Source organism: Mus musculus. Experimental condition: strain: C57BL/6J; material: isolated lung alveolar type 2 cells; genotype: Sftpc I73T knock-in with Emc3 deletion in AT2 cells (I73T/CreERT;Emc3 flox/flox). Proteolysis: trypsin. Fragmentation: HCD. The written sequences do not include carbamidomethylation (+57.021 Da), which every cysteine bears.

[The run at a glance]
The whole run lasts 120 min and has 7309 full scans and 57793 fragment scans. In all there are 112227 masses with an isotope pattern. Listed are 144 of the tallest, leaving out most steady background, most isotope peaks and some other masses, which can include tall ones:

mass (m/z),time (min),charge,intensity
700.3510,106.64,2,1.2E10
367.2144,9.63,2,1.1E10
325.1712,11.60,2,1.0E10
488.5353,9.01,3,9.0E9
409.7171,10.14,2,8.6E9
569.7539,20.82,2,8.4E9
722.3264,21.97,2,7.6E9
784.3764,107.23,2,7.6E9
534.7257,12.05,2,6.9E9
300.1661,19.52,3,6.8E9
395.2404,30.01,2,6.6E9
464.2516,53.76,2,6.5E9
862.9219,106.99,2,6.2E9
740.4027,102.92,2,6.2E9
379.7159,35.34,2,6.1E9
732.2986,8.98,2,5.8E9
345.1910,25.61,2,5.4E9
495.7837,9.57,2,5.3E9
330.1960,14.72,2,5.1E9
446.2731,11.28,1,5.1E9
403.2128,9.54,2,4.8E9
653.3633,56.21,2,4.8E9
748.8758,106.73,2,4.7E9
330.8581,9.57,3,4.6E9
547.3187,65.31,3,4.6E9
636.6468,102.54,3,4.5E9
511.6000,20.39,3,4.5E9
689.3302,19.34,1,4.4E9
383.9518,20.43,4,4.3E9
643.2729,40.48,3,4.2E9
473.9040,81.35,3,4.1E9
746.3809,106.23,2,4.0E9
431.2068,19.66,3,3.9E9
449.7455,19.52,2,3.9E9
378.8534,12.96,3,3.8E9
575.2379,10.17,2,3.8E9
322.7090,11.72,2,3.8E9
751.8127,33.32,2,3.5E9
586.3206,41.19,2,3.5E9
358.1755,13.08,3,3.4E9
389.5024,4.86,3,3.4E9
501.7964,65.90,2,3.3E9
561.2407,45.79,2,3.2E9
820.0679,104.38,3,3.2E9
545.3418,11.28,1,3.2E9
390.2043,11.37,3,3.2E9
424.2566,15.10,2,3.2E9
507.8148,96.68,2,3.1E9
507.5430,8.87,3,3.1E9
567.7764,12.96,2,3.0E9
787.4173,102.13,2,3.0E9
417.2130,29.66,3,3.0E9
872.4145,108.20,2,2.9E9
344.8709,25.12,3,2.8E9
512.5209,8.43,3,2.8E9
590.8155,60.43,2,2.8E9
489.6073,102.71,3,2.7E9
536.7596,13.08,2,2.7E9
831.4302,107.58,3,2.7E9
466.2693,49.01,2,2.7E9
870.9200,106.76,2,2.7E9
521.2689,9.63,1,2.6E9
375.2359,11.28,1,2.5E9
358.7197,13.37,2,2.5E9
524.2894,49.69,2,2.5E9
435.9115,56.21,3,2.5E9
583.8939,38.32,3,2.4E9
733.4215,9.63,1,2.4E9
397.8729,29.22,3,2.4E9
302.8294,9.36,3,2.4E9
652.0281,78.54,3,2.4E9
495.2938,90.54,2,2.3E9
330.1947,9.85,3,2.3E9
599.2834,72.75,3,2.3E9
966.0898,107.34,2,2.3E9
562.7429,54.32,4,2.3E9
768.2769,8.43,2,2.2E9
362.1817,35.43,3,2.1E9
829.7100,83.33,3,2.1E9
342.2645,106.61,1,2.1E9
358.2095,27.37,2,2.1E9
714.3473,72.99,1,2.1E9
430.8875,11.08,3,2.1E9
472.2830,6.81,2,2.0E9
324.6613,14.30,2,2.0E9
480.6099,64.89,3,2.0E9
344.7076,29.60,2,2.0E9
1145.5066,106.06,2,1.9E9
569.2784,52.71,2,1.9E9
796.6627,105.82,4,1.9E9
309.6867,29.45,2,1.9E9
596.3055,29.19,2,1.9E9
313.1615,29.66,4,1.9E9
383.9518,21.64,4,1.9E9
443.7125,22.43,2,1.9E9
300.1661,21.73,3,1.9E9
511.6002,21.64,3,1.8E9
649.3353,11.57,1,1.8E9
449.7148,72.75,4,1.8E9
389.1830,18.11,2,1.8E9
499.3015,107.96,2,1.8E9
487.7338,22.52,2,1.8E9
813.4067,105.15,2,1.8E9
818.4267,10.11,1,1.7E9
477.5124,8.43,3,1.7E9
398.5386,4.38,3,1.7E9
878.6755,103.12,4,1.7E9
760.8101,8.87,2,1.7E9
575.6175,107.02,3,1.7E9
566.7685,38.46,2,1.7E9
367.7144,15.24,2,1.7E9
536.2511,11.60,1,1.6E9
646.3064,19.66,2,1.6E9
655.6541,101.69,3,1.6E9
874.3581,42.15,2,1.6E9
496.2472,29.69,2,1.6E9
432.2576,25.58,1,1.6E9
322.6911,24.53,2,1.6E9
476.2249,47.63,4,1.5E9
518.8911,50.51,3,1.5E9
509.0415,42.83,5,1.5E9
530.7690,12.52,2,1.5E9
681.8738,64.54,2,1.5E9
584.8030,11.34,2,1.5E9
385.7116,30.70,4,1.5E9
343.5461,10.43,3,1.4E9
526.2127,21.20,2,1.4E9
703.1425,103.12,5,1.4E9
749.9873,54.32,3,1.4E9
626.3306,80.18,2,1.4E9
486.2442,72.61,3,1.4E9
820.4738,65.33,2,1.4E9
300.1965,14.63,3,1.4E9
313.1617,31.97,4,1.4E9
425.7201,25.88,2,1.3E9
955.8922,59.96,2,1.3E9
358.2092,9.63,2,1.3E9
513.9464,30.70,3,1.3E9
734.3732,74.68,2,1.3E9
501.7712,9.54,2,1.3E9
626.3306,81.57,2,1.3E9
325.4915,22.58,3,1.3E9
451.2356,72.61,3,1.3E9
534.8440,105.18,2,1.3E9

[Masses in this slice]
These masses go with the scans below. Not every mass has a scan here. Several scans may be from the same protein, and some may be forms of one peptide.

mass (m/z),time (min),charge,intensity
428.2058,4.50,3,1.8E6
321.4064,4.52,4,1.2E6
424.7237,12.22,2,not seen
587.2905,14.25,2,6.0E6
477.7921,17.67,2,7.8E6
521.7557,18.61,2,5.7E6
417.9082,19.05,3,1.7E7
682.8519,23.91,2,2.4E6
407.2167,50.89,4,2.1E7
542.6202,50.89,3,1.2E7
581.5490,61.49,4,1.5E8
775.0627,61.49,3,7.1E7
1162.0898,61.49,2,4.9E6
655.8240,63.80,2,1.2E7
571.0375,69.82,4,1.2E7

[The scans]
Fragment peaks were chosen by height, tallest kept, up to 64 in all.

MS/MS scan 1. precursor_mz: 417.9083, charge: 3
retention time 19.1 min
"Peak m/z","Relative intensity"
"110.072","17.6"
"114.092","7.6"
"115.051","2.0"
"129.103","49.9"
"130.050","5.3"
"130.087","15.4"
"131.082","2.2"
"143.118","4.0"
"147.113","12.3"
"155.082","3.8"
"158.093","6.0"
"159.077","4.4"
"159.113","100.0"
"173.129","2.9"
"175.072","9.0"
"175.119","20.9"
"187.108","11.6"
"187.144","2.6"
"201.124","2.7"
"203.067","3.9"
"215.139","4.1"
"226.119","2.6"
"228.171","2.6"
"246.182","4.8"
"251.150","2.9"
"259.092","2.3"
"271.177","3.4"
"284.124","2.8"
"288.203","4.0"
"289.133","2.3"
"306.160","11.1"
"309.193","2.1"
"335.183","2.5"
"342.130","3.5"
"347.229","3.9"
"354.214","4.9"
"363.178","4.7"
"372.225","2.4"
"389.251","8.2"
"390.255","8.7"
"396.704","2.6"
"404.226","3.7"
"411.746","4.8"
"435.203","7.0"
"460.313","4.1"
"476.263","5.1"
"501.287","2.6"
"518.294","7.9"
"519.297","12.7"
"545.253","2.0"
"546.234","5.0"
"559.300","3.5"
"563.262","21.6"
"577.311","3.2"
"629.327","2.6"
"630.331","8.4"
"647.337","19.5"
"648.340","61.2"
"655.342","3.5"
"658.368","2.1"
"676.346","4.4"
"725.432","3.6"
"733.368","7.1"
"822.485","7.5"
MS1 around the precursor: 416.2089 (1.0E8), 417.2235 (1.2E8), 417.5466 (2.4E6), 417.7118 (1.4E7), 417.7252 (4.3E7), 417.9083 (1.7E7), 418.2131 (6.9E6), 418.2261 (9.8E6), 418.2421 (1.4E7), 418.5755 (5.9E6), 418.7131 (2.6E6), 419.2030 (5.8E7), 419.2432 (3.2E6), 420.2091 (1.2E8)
Suggested sequence: DSVKPGAHLTVK
Assignment confidence: 0.99
From: Heterogeneous nuclear ribonucleoprotein A3 (Hnrnpa3, Q8BG05)
Matched peaks: y1-H2O+ 129.10, imm. H 110.07, y1-NH3+ 130.09, y1+ 147.11, a2+ 175.07, y8+ 822.49, y7-H2O++ 354.21, y2+ 246.18, y8++ 411.75, y4+ 460.31, y3+ 347.23, b2+ 203.07, y7+ 725.43, b7+ 655.34, b3-H2O+ 284.12, y2-H2O+ 228.17, b8++ 396.70

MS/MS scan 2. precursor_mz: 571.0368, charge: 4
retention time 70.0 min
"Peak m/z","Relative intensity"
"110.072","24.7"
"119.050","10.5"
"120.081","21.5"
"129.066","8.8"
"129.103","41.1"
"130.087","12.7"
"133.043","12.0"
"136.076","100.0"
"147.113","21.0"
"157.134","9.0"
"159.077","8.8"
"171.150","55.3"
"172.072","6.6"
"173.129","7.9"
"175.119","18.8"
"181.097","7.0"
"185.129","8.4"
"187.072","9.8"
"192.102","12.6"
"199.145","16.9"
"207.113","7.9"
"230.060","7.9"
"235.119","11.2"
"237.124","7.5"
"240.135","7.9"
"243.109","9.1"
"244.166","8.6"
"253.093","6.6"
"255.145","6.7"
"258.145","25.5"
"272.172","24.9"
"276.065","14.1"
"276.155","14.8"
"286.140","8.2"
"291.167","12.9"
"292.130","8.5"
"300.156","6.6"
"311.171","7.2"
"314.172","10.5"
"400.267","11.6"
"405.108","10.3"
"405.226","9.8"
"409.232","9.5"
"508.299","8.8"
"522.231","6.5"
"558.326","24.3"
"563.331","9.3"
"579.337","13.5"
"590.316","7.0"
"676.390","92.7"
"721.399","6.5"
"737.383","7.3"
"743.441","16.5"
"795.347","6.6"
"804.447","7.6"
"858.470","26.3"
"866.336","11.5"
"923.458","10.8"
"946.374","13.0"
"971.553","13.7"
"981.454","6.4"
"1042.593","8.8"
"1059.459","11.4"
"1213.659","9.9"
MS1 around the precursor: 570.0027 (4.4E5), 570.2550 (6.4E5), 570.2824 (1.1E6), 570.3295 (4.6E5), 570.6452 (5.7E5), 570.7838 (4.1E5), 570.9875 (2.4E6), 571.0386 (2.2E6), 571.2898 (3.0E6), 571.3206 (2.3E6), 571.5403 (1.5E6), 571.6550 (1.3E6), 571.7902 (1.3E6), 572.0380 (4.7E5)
Suggested sequence: YTCPHSAEILAAYQPAVHPR
Assignment confidence: 0.90
From: Chloride intracellular channel protein 3 (Clic3, Q9D7P7)
Matched peaks: imm. Y 136.08, y6+ 676.39, y2+ 272.17, imm. H 110.07, y1+ 175.12, y5+ 579.34, b8+ 946.37, imm. C(cam) 133.04, b9+ 1059.46, internal AEI 314.17, internal PAVH 405.23, y3+ 409.23, y4+ 508.30, y7+ 804.45, a2+ 237.12, y2-NH3+ 255.15, internal PHSAE 522.23

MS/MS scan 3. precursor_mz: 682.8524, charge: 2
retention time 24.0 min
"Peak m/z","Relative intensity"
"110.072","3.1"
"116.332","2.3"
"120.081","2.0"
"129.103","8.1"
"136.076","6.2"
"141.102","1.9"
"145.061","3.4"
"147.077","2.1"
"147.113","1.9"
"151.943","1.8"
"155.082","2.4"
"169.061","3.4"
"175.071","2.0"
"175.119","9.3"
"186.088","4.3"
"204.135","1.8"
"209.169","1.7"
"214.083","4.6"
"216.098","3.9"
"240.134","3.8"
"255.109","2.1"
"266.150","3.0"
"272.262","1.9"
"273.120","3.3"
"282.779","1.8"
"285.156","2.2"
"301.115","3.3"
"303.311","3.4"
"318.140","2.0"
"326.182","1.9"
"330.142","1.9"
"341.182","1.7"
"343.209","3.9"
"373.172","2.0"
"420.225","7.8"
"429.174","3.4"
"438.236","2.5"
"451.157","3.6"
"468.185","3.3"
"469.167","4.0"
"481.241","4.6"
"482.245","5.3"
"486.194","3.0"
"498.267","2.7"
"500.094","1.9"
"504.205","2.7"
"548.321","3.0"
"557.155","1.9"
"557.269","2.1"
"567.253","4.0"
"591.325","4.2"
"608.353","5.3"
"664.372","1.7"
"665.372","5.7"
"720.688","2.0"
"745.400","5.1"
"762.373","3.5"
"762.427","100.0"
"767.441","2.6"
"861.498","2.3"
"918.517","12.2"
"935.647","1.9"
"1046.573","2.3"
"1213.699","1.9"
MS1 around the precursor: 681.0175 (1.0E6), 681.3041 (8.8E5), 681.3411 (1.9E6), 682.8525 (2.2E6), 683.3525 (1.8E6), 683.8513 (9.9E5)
Suggested sequence: SSGSQGVPGPPAPAR
Assignment confidence: 0.99
From: PDZ domain-containing protein GIPC2 (Gipc2, Q9Z2H7)
Matched peaks: y8+ 762.43, y10+ 918.52, y1+ 175.12, internal PGPPA 420.23, y7+ 665.37, y6+ 608.35, y8-NH3+ 745.40, b3-H2O+ 214.08, internal QG 186.09, y6-NH3+ 591.33, y3+ 343.21, internal SQ 216.10, internal APA 240.13, b5-H2O+ 429.17, internal SG 145.06, b4-H2O+ 301.12, internal GSQ 273.12, b6-H2O+ 486.19, internal PPA 266.15, b6+ 504.21, internal PG 155.08, y11+ 1046.57, y9+ 861.50, internal QGV 285.16, a2+ 147.08, internal GSQ-H2O 255.11, b2+ 175.07, internal GSQG 330.14, y3-NH3+ 326.18

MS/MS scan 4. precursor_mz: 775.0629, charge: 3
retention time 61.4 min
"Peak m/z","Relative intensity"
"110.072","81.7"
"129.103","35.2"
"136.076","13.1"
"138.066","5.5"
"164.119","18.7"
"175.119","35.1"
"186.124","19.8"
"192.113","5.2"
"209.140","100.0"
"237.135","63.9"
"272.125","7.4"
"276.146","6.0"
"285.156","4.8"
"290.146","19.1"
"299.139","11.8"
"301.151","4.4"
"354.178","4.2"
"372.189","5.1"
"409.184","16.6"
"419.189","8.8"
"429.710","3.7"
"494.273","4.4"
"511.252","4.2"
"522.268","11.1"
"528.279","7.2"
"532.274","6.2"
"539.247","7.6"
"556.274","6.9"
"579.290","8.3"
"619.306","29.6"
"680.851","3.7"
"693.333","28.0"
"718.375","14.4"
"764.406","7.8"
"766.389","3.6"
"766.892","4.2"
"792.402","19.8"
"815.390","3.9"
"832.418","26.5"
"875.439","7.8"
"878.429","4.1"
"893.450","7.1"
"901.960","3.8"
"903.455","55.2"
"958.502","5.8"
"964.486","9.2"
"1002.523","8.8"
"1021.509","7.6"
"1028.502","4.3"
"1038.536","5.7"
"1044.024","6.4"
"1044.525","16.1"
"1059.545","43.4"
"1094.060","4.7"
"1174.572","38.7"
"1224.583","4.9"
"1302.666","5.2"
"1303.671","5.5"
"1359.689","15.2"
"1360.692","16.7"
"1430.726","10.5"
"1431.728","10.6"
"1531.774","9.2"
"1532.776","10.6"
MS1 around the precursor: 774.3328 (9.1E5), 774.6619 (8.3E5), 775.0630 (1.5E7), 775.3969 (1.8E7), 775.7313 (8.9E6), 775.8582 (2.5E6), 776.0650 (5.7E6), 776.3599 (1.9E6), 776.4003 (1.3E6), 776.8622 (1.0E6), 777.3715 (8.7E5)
Suggested sequence: HVGDLGNVTAGKDGVANVSIEDR
Assignment confidence: 0.99
From: Superoxide dismutase [Cu-Zn] (Sod1, P08228)
Matched peaks: a2+ 209.14, imm. H 110.07, b2+ 237.14, y8+ 903.46, y10+ 1059.55, y11+ 1174.57, y1+ 175.12, y5+ 619.31, b7+ 693.33, y7+ 832.42, b8+ 792.40, internal GK 186.12, y2+ 290.15, y13+ iso1 1360.69, b4+ 409.18, y13+ 1359.69, y6+ 718.38, b5+ 522.27, y15+ iso1 1532.78, y14+ iso1 1431.73, y14+ 1430.73, y15+ 1531.77, b10+ 964.49, y3+ 419.19, y9+ 1002.52, b6+ 579.29, a8+ 764.41, b9-H2O+ 875.44, b11+ 1021.51, internal VGD 272.13, b9+ 893.45, y21++ 1044.02, y4+ 532.27, b3-H2O+ 276.15, y12+ iso1 1303.67, y12+ 1302.67, internal GNVT 372.19, internal LGN 285.16, y5-H2O++ 301.15, a5+ 494.27, y15++ iso1 766.89, b11++ 511.25, y7-NH3+ 815.39, y15++ 766.39

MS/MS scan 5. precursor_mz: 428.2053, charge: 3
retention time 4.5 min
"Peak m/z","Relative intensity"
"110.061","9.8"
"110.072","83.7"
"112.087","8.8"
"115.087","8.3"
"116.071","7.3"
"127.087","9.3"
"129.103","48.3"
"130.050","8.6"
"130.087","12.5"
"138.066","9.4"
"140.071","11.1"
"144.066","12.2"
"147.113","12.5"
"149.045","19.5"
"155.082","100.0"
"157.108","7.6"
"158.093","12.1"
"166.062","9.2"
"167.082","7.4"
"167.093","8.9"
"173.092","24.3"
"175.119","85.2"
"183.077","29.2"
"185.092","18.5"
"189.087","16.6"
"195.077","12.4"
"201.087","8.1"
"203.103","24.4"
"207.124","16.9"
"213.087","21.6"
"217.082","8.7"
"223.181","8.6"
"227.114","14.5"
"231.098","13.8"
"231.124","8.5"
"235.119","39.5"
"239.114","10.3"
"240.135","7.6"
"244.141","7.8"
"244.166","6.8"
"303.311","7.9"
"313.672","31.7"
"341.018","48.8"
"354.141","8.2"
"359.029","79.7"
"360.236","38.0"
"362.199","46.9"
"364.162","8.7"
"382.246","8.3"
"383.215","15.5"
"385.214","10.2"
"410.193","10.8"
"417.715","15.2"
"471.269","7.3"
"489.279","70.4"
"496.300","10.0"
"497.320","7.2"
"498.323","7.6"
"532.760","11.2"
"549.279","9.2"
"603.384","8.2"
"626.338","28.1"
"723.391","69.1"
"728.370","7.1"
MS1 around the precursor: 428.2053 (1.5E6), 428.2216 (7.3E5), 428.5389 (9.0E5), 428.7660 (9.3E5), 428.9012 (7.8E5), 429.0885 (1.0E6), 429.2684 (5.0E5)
Suggested sequence: EAETEPHEGKR
Assignment confidence: 0.99
From: Protein BUD31 homolog (Bud31, Q6PGH1)
Matched peaks: y1+ 175.12, imm. H 110.07, y4+ 489.28, y6+ 723.39, y6++ 362.20, internal PH 235.12, y3+ 360.24, y5++ 313.67, b2-H2O+ 183.08, y5+ 626.34, internal ET-CO 203.10, a2+ 173.09, internal ET-H2O 213.09, internal PH-CO 207.12, y7-H2O++ 417.72, internal ET 231.10, y1-NH3+ 158.09, y9-H2O++ 532.76, internal PHEGK 549.28, imm. R-NH3 112.09, internal EPH 364.16, b2+ 201.09, y1-H2O+ 157.11, y4-H2O+ 471.27

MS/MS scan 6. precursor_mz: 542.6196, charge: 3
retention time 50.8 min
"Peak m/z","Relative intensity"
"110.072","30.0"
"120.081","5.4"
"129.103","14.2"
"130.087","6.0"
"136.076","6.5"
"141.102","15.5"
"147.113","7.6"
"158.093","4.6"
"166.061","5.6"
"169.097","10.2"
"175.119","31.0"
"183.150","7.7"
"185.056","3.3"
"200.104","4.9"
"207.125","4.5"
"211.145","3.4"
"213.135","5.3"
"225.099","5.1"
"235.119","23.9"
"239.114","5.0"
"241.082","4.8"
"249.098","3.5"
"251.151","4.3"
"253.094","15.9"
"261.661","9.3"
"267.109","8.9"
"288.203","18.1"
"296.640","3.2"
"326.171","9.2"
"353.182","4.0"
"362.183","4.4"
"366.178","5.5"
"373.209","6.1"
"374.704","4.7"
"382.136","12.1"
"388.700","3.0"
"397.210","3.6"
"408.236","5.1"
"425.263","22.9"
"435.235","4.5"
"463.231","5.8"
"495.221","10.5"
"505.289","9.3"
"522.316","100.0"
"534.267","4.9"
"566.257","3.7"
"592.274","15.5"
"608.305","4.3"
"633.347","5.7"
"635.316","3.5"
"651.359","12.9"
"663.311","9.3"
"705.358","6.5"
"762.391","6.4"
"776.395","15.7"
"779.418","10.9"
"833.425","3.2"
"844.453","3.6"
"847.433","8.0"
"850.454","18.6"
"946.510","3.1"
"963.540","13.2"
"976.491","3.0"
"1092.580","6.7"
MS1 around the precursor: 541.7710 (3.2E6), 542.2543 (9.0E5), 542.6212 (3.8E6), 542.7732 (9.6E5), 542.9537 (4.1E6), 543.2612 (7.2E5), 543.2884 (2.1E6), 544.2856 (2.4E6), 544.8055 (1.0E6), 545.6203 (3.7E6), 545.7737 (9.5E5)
Suggested sequence: APLDHELAQEPHLR
Assignment confidence: 0.99
From: Chloride intracellular channel protein 3 (Clic3, Q9D7P7)
Matched peaks: y4+ 522.32, y1+ 175.12, imm. H 110.07, internal PH 235.12, y3+ 425.26, y7+ 850.45, y2+ 288.20, internal DH 253.09, b7+ 776.40, internal PLDHE 592.27, a2+ 141.10, y8+ 963.54, y5+ 651.36, internal DHE 382.14, y6+ 779.42, internal LDHE 495.22, b2+ 169.10, y4++ 261.66, b6+ 663.31, y4-NH3+ 505.29, internal PLD 326.17, internal HE 267.11, b8+ 847.43, internal PL-CO 183.15, y9+ 1092.58, internal PLDHEL 705.36, y6-NH3+ 762.39, internal PLDH 463.23, y5-H2O+ 633.35, internal LDH 366.18, y3++ 213.14, internal DH-CO 225.10, y3-NH3+ 408.24, internal HE-CO 239.11, b5+ 534.27, internal AQ 200.10, y1-NH3+ 158.09, internal PH-CO 207.13, internal HL 251.15, b4+ 397.21, a6+ 635.32, internal HE-H2O 249.10, internal PL 211.15, y7-NH3+ 833.43, y8-NH3+ 946.51, b7++ 388.70

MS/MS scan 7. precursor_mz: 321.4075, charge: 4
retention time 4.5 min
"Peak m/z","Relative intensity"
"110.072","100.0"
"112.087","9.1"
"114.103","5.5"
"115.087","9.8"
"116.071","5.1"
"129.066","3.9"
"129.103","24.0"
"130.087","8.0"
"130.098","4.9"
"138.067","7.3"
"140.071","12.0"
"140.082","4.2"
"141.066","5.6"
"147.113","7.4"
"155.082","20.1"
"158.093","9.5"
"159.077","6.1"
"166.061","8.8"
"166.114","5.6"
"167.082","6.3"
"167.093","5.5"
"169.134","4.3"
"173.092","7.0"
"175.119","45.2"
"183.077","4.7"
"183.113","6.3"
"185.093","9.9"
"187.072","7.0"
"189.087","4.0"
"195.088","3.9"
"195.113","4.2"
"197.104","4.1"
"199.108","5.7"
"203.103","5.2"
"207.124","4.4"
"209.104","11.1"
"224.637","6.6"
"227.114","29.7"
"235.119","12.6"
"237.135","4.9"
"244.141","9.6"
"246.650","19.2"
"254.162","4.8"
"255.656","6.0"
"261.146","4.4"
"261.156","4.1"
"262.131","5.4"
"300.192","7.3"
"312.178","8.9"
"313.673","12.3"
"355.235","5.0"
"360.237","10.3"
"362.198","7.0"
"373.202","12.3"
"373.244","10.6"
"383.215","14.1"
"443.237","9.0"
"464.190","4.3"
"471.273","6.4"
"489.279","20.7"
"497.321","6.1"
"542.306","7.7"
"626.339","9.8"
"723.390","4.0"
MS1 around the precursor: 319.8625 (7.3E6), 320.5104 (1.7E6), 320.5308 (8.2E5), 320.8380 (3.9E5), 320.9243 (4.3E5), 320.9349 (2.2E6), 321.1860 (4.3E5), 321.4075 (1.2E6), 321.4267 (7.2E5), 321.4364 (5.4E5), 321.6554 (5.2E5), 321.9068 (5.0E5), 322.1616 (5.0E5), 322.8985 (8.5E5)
The same neutral mass as scan 5, at another charge and at about the same time. Recurring here: that scan's y1+, y3+, y4+, y5+, y5++, y6+ and y6++.
Suggested sequence: EAETEPHEGKR
Assignment confidence: 0.99
From: Protein BUD31 homolog (Bud31, Q6PGH1)
Matched peaks: imm. H 110.07, y1+ 175.12, y4+ 489.28, y5++ 313.67, y3+ 360.24, y5+ 626.34, y1-NH3+ 158.09, imm. R-NH3 112.09, a2+ 173.09, y6++ 362.20, y4-H2O+ 471.27, b2-H2O+ 183.08, y6+ 723.39

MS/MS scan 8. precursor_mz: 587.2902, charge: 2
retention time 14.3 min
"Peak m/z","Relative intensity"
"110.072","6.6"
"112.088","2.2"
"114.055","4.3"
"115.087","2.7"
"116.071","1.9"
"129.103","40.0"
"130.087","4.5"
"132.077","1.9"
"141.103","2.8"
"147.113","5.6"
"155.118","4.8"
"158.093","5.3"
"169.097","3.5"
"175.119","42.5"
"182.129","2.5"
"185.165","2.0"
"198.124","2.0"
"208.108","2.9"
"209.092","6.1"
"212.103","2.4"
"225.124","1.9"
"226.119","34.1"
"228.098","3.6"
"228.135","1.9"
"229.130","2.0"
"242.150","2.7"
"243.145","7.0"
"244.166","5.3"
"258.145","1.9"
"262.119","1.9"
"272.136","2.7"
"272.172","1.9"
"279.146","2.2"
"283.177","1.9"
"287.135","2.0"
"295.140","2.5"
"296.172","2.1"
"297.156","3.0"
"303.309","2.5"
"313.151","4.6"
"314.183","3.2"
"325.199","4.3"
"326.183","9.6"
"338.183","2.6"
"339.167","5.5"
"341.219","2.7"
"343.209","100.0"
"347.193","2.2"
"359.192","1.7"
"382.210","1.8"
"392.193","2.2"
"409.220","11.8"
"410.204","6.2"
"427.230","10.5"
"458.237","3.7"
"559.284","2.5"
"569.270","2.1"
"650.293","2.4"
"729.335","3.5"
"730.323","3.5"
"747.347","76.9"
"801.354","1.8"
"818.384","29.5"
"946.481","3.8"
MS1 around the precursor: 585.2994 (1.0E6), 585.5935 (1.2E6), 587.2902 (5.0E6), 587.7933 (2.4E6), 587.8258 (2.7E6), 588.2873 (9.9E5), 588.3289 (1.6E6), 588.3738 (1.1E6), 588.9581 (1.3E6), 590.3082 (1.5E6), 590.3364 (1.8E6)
Suggested sequence: [Acetyl]-ANKAPSQMER
Assignment confidence: 0.99
From: Protein S100-A9 (S100a9, P31725)
Matched peaks: y6+ 747.35, y1+ 175.12, y7+ 818.38, b4-H2O+ 409.22, b4+ 427.23, internal NK 243.15, b4-NH3+ 410.20, b3-NH3+ 339.17, y1-NH3+ 158.09, internal PSQ 313.15, b1+ 114.06, y8+ 946.48, b2+ 228.10, y6-NH3+ 730.32, y6-H2O+ 729.34, internal AP 169.10, internal NKA 314.18, b6-H2O++ 297.16, internal AP-CO 141.10, b3-H2O+ 338.18, internal PSQ-H2O 295.14, y5+ 650.29, imm. R-NH3 112.09, y2-NH3+ 287.14, y7-NH3+ 801.35

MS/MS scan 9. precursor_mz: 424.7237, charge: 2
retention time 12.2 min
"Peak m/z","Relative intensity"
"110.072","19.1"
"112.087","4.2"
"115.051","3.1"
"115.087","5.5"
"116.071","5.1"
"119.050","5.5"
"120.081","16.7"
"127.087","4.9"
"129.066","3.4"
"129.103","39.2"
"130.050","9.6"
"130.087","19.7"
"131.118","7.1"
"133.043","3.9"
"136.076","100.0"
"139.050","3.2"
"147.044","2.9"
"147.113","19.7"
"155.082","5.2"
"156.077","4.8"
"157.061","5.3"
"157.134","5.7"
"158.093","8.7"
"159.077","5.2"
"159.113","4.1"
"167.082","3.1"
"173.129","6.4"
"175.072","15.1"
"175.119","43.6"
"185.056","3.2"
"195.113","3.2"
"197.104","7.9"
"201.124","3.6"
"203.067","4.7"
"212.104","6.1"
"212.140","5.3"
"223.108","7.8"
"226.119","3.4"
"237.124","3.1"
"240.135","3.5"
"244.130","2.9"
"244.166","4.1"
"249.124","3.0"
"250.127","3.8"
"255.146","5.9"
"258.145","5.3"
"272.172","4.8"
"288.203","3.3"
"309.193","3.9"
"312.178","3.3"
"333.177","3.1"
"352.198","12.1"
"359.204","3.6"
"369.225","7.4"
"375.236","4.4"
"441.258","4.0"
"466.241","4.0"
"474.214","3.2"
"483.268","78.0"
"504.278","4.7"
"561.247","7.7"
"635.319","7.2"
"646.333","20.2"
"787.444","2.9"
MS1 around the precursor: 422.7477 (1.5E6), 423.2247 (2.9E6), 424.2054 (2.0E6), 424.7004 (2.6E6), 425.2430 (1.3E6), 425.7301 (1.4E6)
Suggested sequence: GRMESIR
Assignment confidence: 0.90
From: Glutathione S-transferase A4 (Gsta4, P24472)
Matched peaks: y1+ 175.12, y1-NH3+ 158.09, b2-NH3+ 197.10, b5+ 561.25, y5+ 635.32, y4+ 504.28, y3+ 375.24, imm. R-NH3 112.09, y2+ 288.20, b4+ 474.21, y4-NH3++ 244.13

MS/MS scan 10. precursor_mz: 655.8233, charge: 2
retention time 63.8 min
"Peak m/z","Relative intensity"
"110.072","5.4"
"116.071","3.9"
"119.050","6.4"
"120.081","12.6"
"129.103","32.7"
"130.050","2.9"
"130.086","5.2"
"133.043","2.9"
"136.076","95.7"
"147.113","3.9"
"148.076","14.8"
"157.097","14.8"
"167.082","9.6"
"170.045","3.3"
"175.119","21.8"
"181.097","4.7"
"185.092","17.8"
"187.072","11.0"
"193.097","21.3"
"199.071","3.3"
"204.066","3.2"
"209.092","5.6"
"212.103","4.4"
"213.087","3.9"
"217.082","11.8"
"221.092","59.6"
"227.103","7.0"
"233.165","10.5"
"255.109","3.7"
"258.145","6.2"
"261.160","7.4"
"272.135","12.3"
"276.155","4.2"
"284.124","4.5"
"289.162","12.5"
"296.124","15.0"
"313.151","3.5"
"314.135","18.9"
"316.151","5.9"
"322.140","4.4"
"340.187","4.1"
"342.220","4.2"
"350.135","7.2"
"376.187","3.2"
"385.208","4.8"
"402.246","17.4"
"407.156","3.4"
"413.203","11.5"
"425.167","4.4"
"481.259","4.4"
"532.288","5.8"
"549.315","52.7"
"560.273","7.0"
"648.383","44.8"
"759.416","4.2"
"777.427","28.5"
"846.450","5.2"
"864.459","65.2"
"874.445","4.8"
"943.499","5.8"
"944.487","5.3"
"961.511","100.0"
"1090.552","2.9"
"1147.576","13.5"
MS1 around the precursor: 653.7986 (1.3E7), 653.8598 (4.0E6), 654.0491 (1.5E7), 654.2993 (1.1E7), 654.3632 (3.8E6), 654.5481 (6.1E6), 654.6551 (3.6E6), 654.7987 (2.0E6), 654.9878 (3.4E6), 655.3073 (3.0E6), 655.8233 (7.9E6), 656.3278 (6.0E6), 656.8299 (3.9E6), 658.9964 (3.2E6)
Suggested sequence: YGEPSEVFINR
Assignment confidence: 0.99
From: Paraspeckle component 1 (Pspc1, Q8R326)
Matched peaks: y8+ 961.51, imm. Y 136.08, y7+ 864.46, b2+ 221.09, y4+ 549.32, y5+ 648.38, y6+ 777.43, y1+ 175.12, a2+ 193.10, internal EPS 314.14, internal PS 185.09, y3+ 402.25, internal EPS-H2O 296.12, internal PS-CO 157.10, y10+ 1147.58, imm. F 120.08, y2+ 289.16, y2-NH3+ 272.14, internal SE 217.08, internal PSEV 413.20, internal GE 187.07, internal FI-CO 233.17, internal PS-H2O 167.08, internal FI 261.16, b3+ 350.14, internal PSEVF 560.27, internal EP 227.10, internal SEV 316.15, y4-NH3+ 532.29, y8-H2O+ 943.50, internal EP-H2O 209.09, y8-NH3+ 944.49, y7-H2O+ 846.45, internal GEP 284.12, y8++ 481.26, a3+ 322.14, y6-H2O+ 759.42, internal SE-H2O 199.07, internal EVF 376.19, y9+ 1090.55

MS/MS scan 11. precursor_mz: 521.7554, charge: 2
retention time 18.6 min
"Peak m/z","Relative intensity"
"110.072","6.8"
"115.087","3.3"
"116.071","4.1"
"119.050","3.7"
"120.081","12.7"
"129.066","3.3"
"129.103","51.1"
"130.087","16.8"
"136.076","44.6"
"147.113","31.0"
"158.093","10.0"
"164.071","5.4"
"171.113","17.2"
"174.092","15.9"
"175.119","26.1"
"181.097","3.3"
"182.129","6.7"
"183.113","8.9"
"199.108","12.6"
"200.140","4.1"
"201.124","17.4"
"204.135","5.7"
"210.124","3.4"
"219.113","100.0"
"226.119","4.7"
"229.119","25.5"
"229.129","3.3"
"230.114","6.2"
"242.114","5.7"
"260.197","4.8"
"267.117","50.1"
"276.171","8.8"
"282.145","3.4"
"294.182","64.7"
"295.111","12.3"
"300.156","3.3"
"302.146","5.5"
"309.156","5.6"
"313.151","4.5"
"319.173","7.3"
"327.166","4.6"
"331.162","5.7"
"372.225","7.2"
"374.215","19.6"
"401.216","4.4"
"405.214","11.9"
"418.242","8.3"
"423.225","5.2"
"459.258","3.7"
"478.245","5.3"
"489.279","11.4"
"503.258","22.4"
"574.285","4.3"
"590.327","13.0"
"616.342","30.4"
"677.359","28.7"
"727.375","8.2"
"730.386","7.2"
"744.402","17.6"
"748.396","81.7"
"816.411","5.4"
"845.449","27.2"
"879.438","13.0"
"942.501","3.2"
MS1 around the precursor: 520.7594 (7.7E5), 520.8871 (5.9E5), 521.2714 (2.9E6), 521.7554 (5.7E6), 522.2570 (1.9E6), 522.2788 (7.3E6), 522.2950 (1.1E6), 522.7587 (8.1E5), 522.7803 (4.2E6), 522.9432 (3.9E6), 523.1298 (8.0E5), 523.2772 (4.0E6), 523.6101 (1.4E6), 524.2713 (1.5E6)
Suggested sequence: YMASTAVGSR
Assignment confidence: 0.99
From: Supervillin (Svil, Q8K4L3)
Matched peaks: y8+ 748.40, a2+ 267.12, imm. Y 136.08, y7+ 677.36, y1+ 175.12, y6+ 590.33, y9+ 879.44, b2+ 295.11, y5+ 489.28, y1-NH3+ 158.09, y4+ 418.24, y3+ 319.17, y8-H2O+ 730.39, internal ASTA 331.16, y3-NH3+ 302.15, y4-NH3+ 401.22

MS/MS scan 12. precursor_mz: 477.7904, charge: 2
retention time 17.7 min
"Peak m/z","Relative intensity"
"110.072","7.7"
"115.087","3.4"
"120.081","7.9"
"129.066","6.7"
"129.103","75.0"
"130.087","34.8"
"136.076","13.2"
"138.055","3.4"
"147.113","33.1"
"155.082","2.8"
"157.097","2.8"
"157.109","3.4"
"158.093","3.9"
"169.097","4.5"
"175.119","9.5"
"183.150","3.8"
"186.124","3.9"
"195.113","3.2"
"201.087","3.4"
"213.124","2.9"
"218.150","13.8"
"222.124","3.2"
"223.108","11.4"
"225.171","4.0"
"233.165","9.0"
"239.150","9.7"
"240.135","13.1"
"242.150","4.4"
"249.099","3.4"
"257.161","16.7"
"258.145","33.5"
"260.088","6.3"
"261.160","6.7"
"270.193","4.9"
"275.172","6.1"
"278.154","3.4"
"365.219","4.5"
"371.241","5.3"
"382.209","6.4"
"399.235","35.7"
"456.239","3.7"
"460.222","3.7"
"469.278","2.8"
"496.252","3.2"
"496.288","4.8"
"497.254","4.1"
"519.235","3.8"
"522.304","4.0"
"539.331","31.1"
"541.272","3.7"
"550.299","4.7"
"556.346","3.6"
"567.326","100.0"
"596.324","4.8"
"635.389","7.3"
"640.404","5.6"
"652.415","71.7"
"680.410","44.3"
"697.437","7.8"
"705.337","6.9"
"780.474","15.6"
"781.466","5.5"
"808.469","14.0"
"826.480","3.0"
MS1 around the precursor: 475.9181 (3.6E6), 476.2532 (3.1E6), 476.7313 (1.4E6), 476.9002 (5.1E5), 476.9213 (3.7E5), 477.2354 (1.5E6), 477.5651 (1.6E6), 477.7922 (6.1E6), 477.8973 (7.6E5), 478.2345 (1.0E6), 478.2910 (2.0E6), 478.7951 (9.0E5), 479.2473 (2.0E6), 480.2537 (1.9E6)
Suggested sequence: RLEPAIQK
Assignment confidence: 0.99
From: Syntaxin-17 (Stx17, Q9D0I4)
Matched peaks: b5+ 567.33, y1-H2O+ 129.10, a6+ 652.42, b6+ 680.41, b3+ 399.24, y1-NH3+ 130.09, y2-NH3+ 258.15, y1+ 147.11, a5+ 539.33, y2-H2O+ 257.16, a7+ 780.47, b7+ 808.47, b4-NH3++ 240.14, b3-NH3+ 382.21, y2+ 275.17, a3+ 371.24, b2+ 270.19, b4+ 496.29, b5-NH3+ 550.30, internal PA 169.10, internal IQ 242.15, y5+ 556.35, prec-NH3++ 469.28

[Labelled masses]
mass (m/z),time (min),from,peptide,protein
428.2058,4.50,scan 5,EAETEPHEGKR,Bud31
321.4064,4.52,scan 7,EAETEPHEGKR,Bud31
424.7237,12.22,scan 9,GRMESIR,Gsta4
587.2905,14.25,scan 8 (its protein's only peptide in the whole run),[Acetyl]-ANKAPSQMER,S100a9 (rests on one peptide)
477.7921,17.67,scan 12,RLEPAIQK,Stx17
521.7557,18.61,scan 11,YMASTAVGSR,Svil
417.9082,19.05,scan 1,DSVKPGAHLTVK,Hnrnpa3
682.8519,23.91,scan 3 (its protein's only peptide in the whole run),SSGSQGVPGPPAPAR,Gipc2 (rests on one peptide)
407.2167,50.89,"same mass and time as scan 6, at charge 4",APLDHELAQEPHLR,Clic3
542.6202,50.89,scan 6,APLDHELAQEPHLR,Clic3
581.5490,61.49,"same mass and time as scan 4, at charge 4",HVGDLGNVTAGKDGVANVSIEDR,Sod1
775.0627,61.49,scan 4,HVGDLGNVTAGKDGVANVSIEDR,Sod1
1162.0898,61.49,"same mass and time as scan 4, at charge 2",HVGDLGNVTAGKDGVANVSIEDR,Sod1
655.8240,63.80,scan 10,YGEPSEVFINR,Pspc1
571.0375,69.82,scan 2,YTCPHSAEILAAYQPAVHPR,Clic3

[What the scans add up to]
- Scans 2 and 6: 2 peptides of Chloride intracellular channel protein 3 (Clic3, Q9D7P7). These scans cover residues 145-158 and 218-237 of its 237 residues.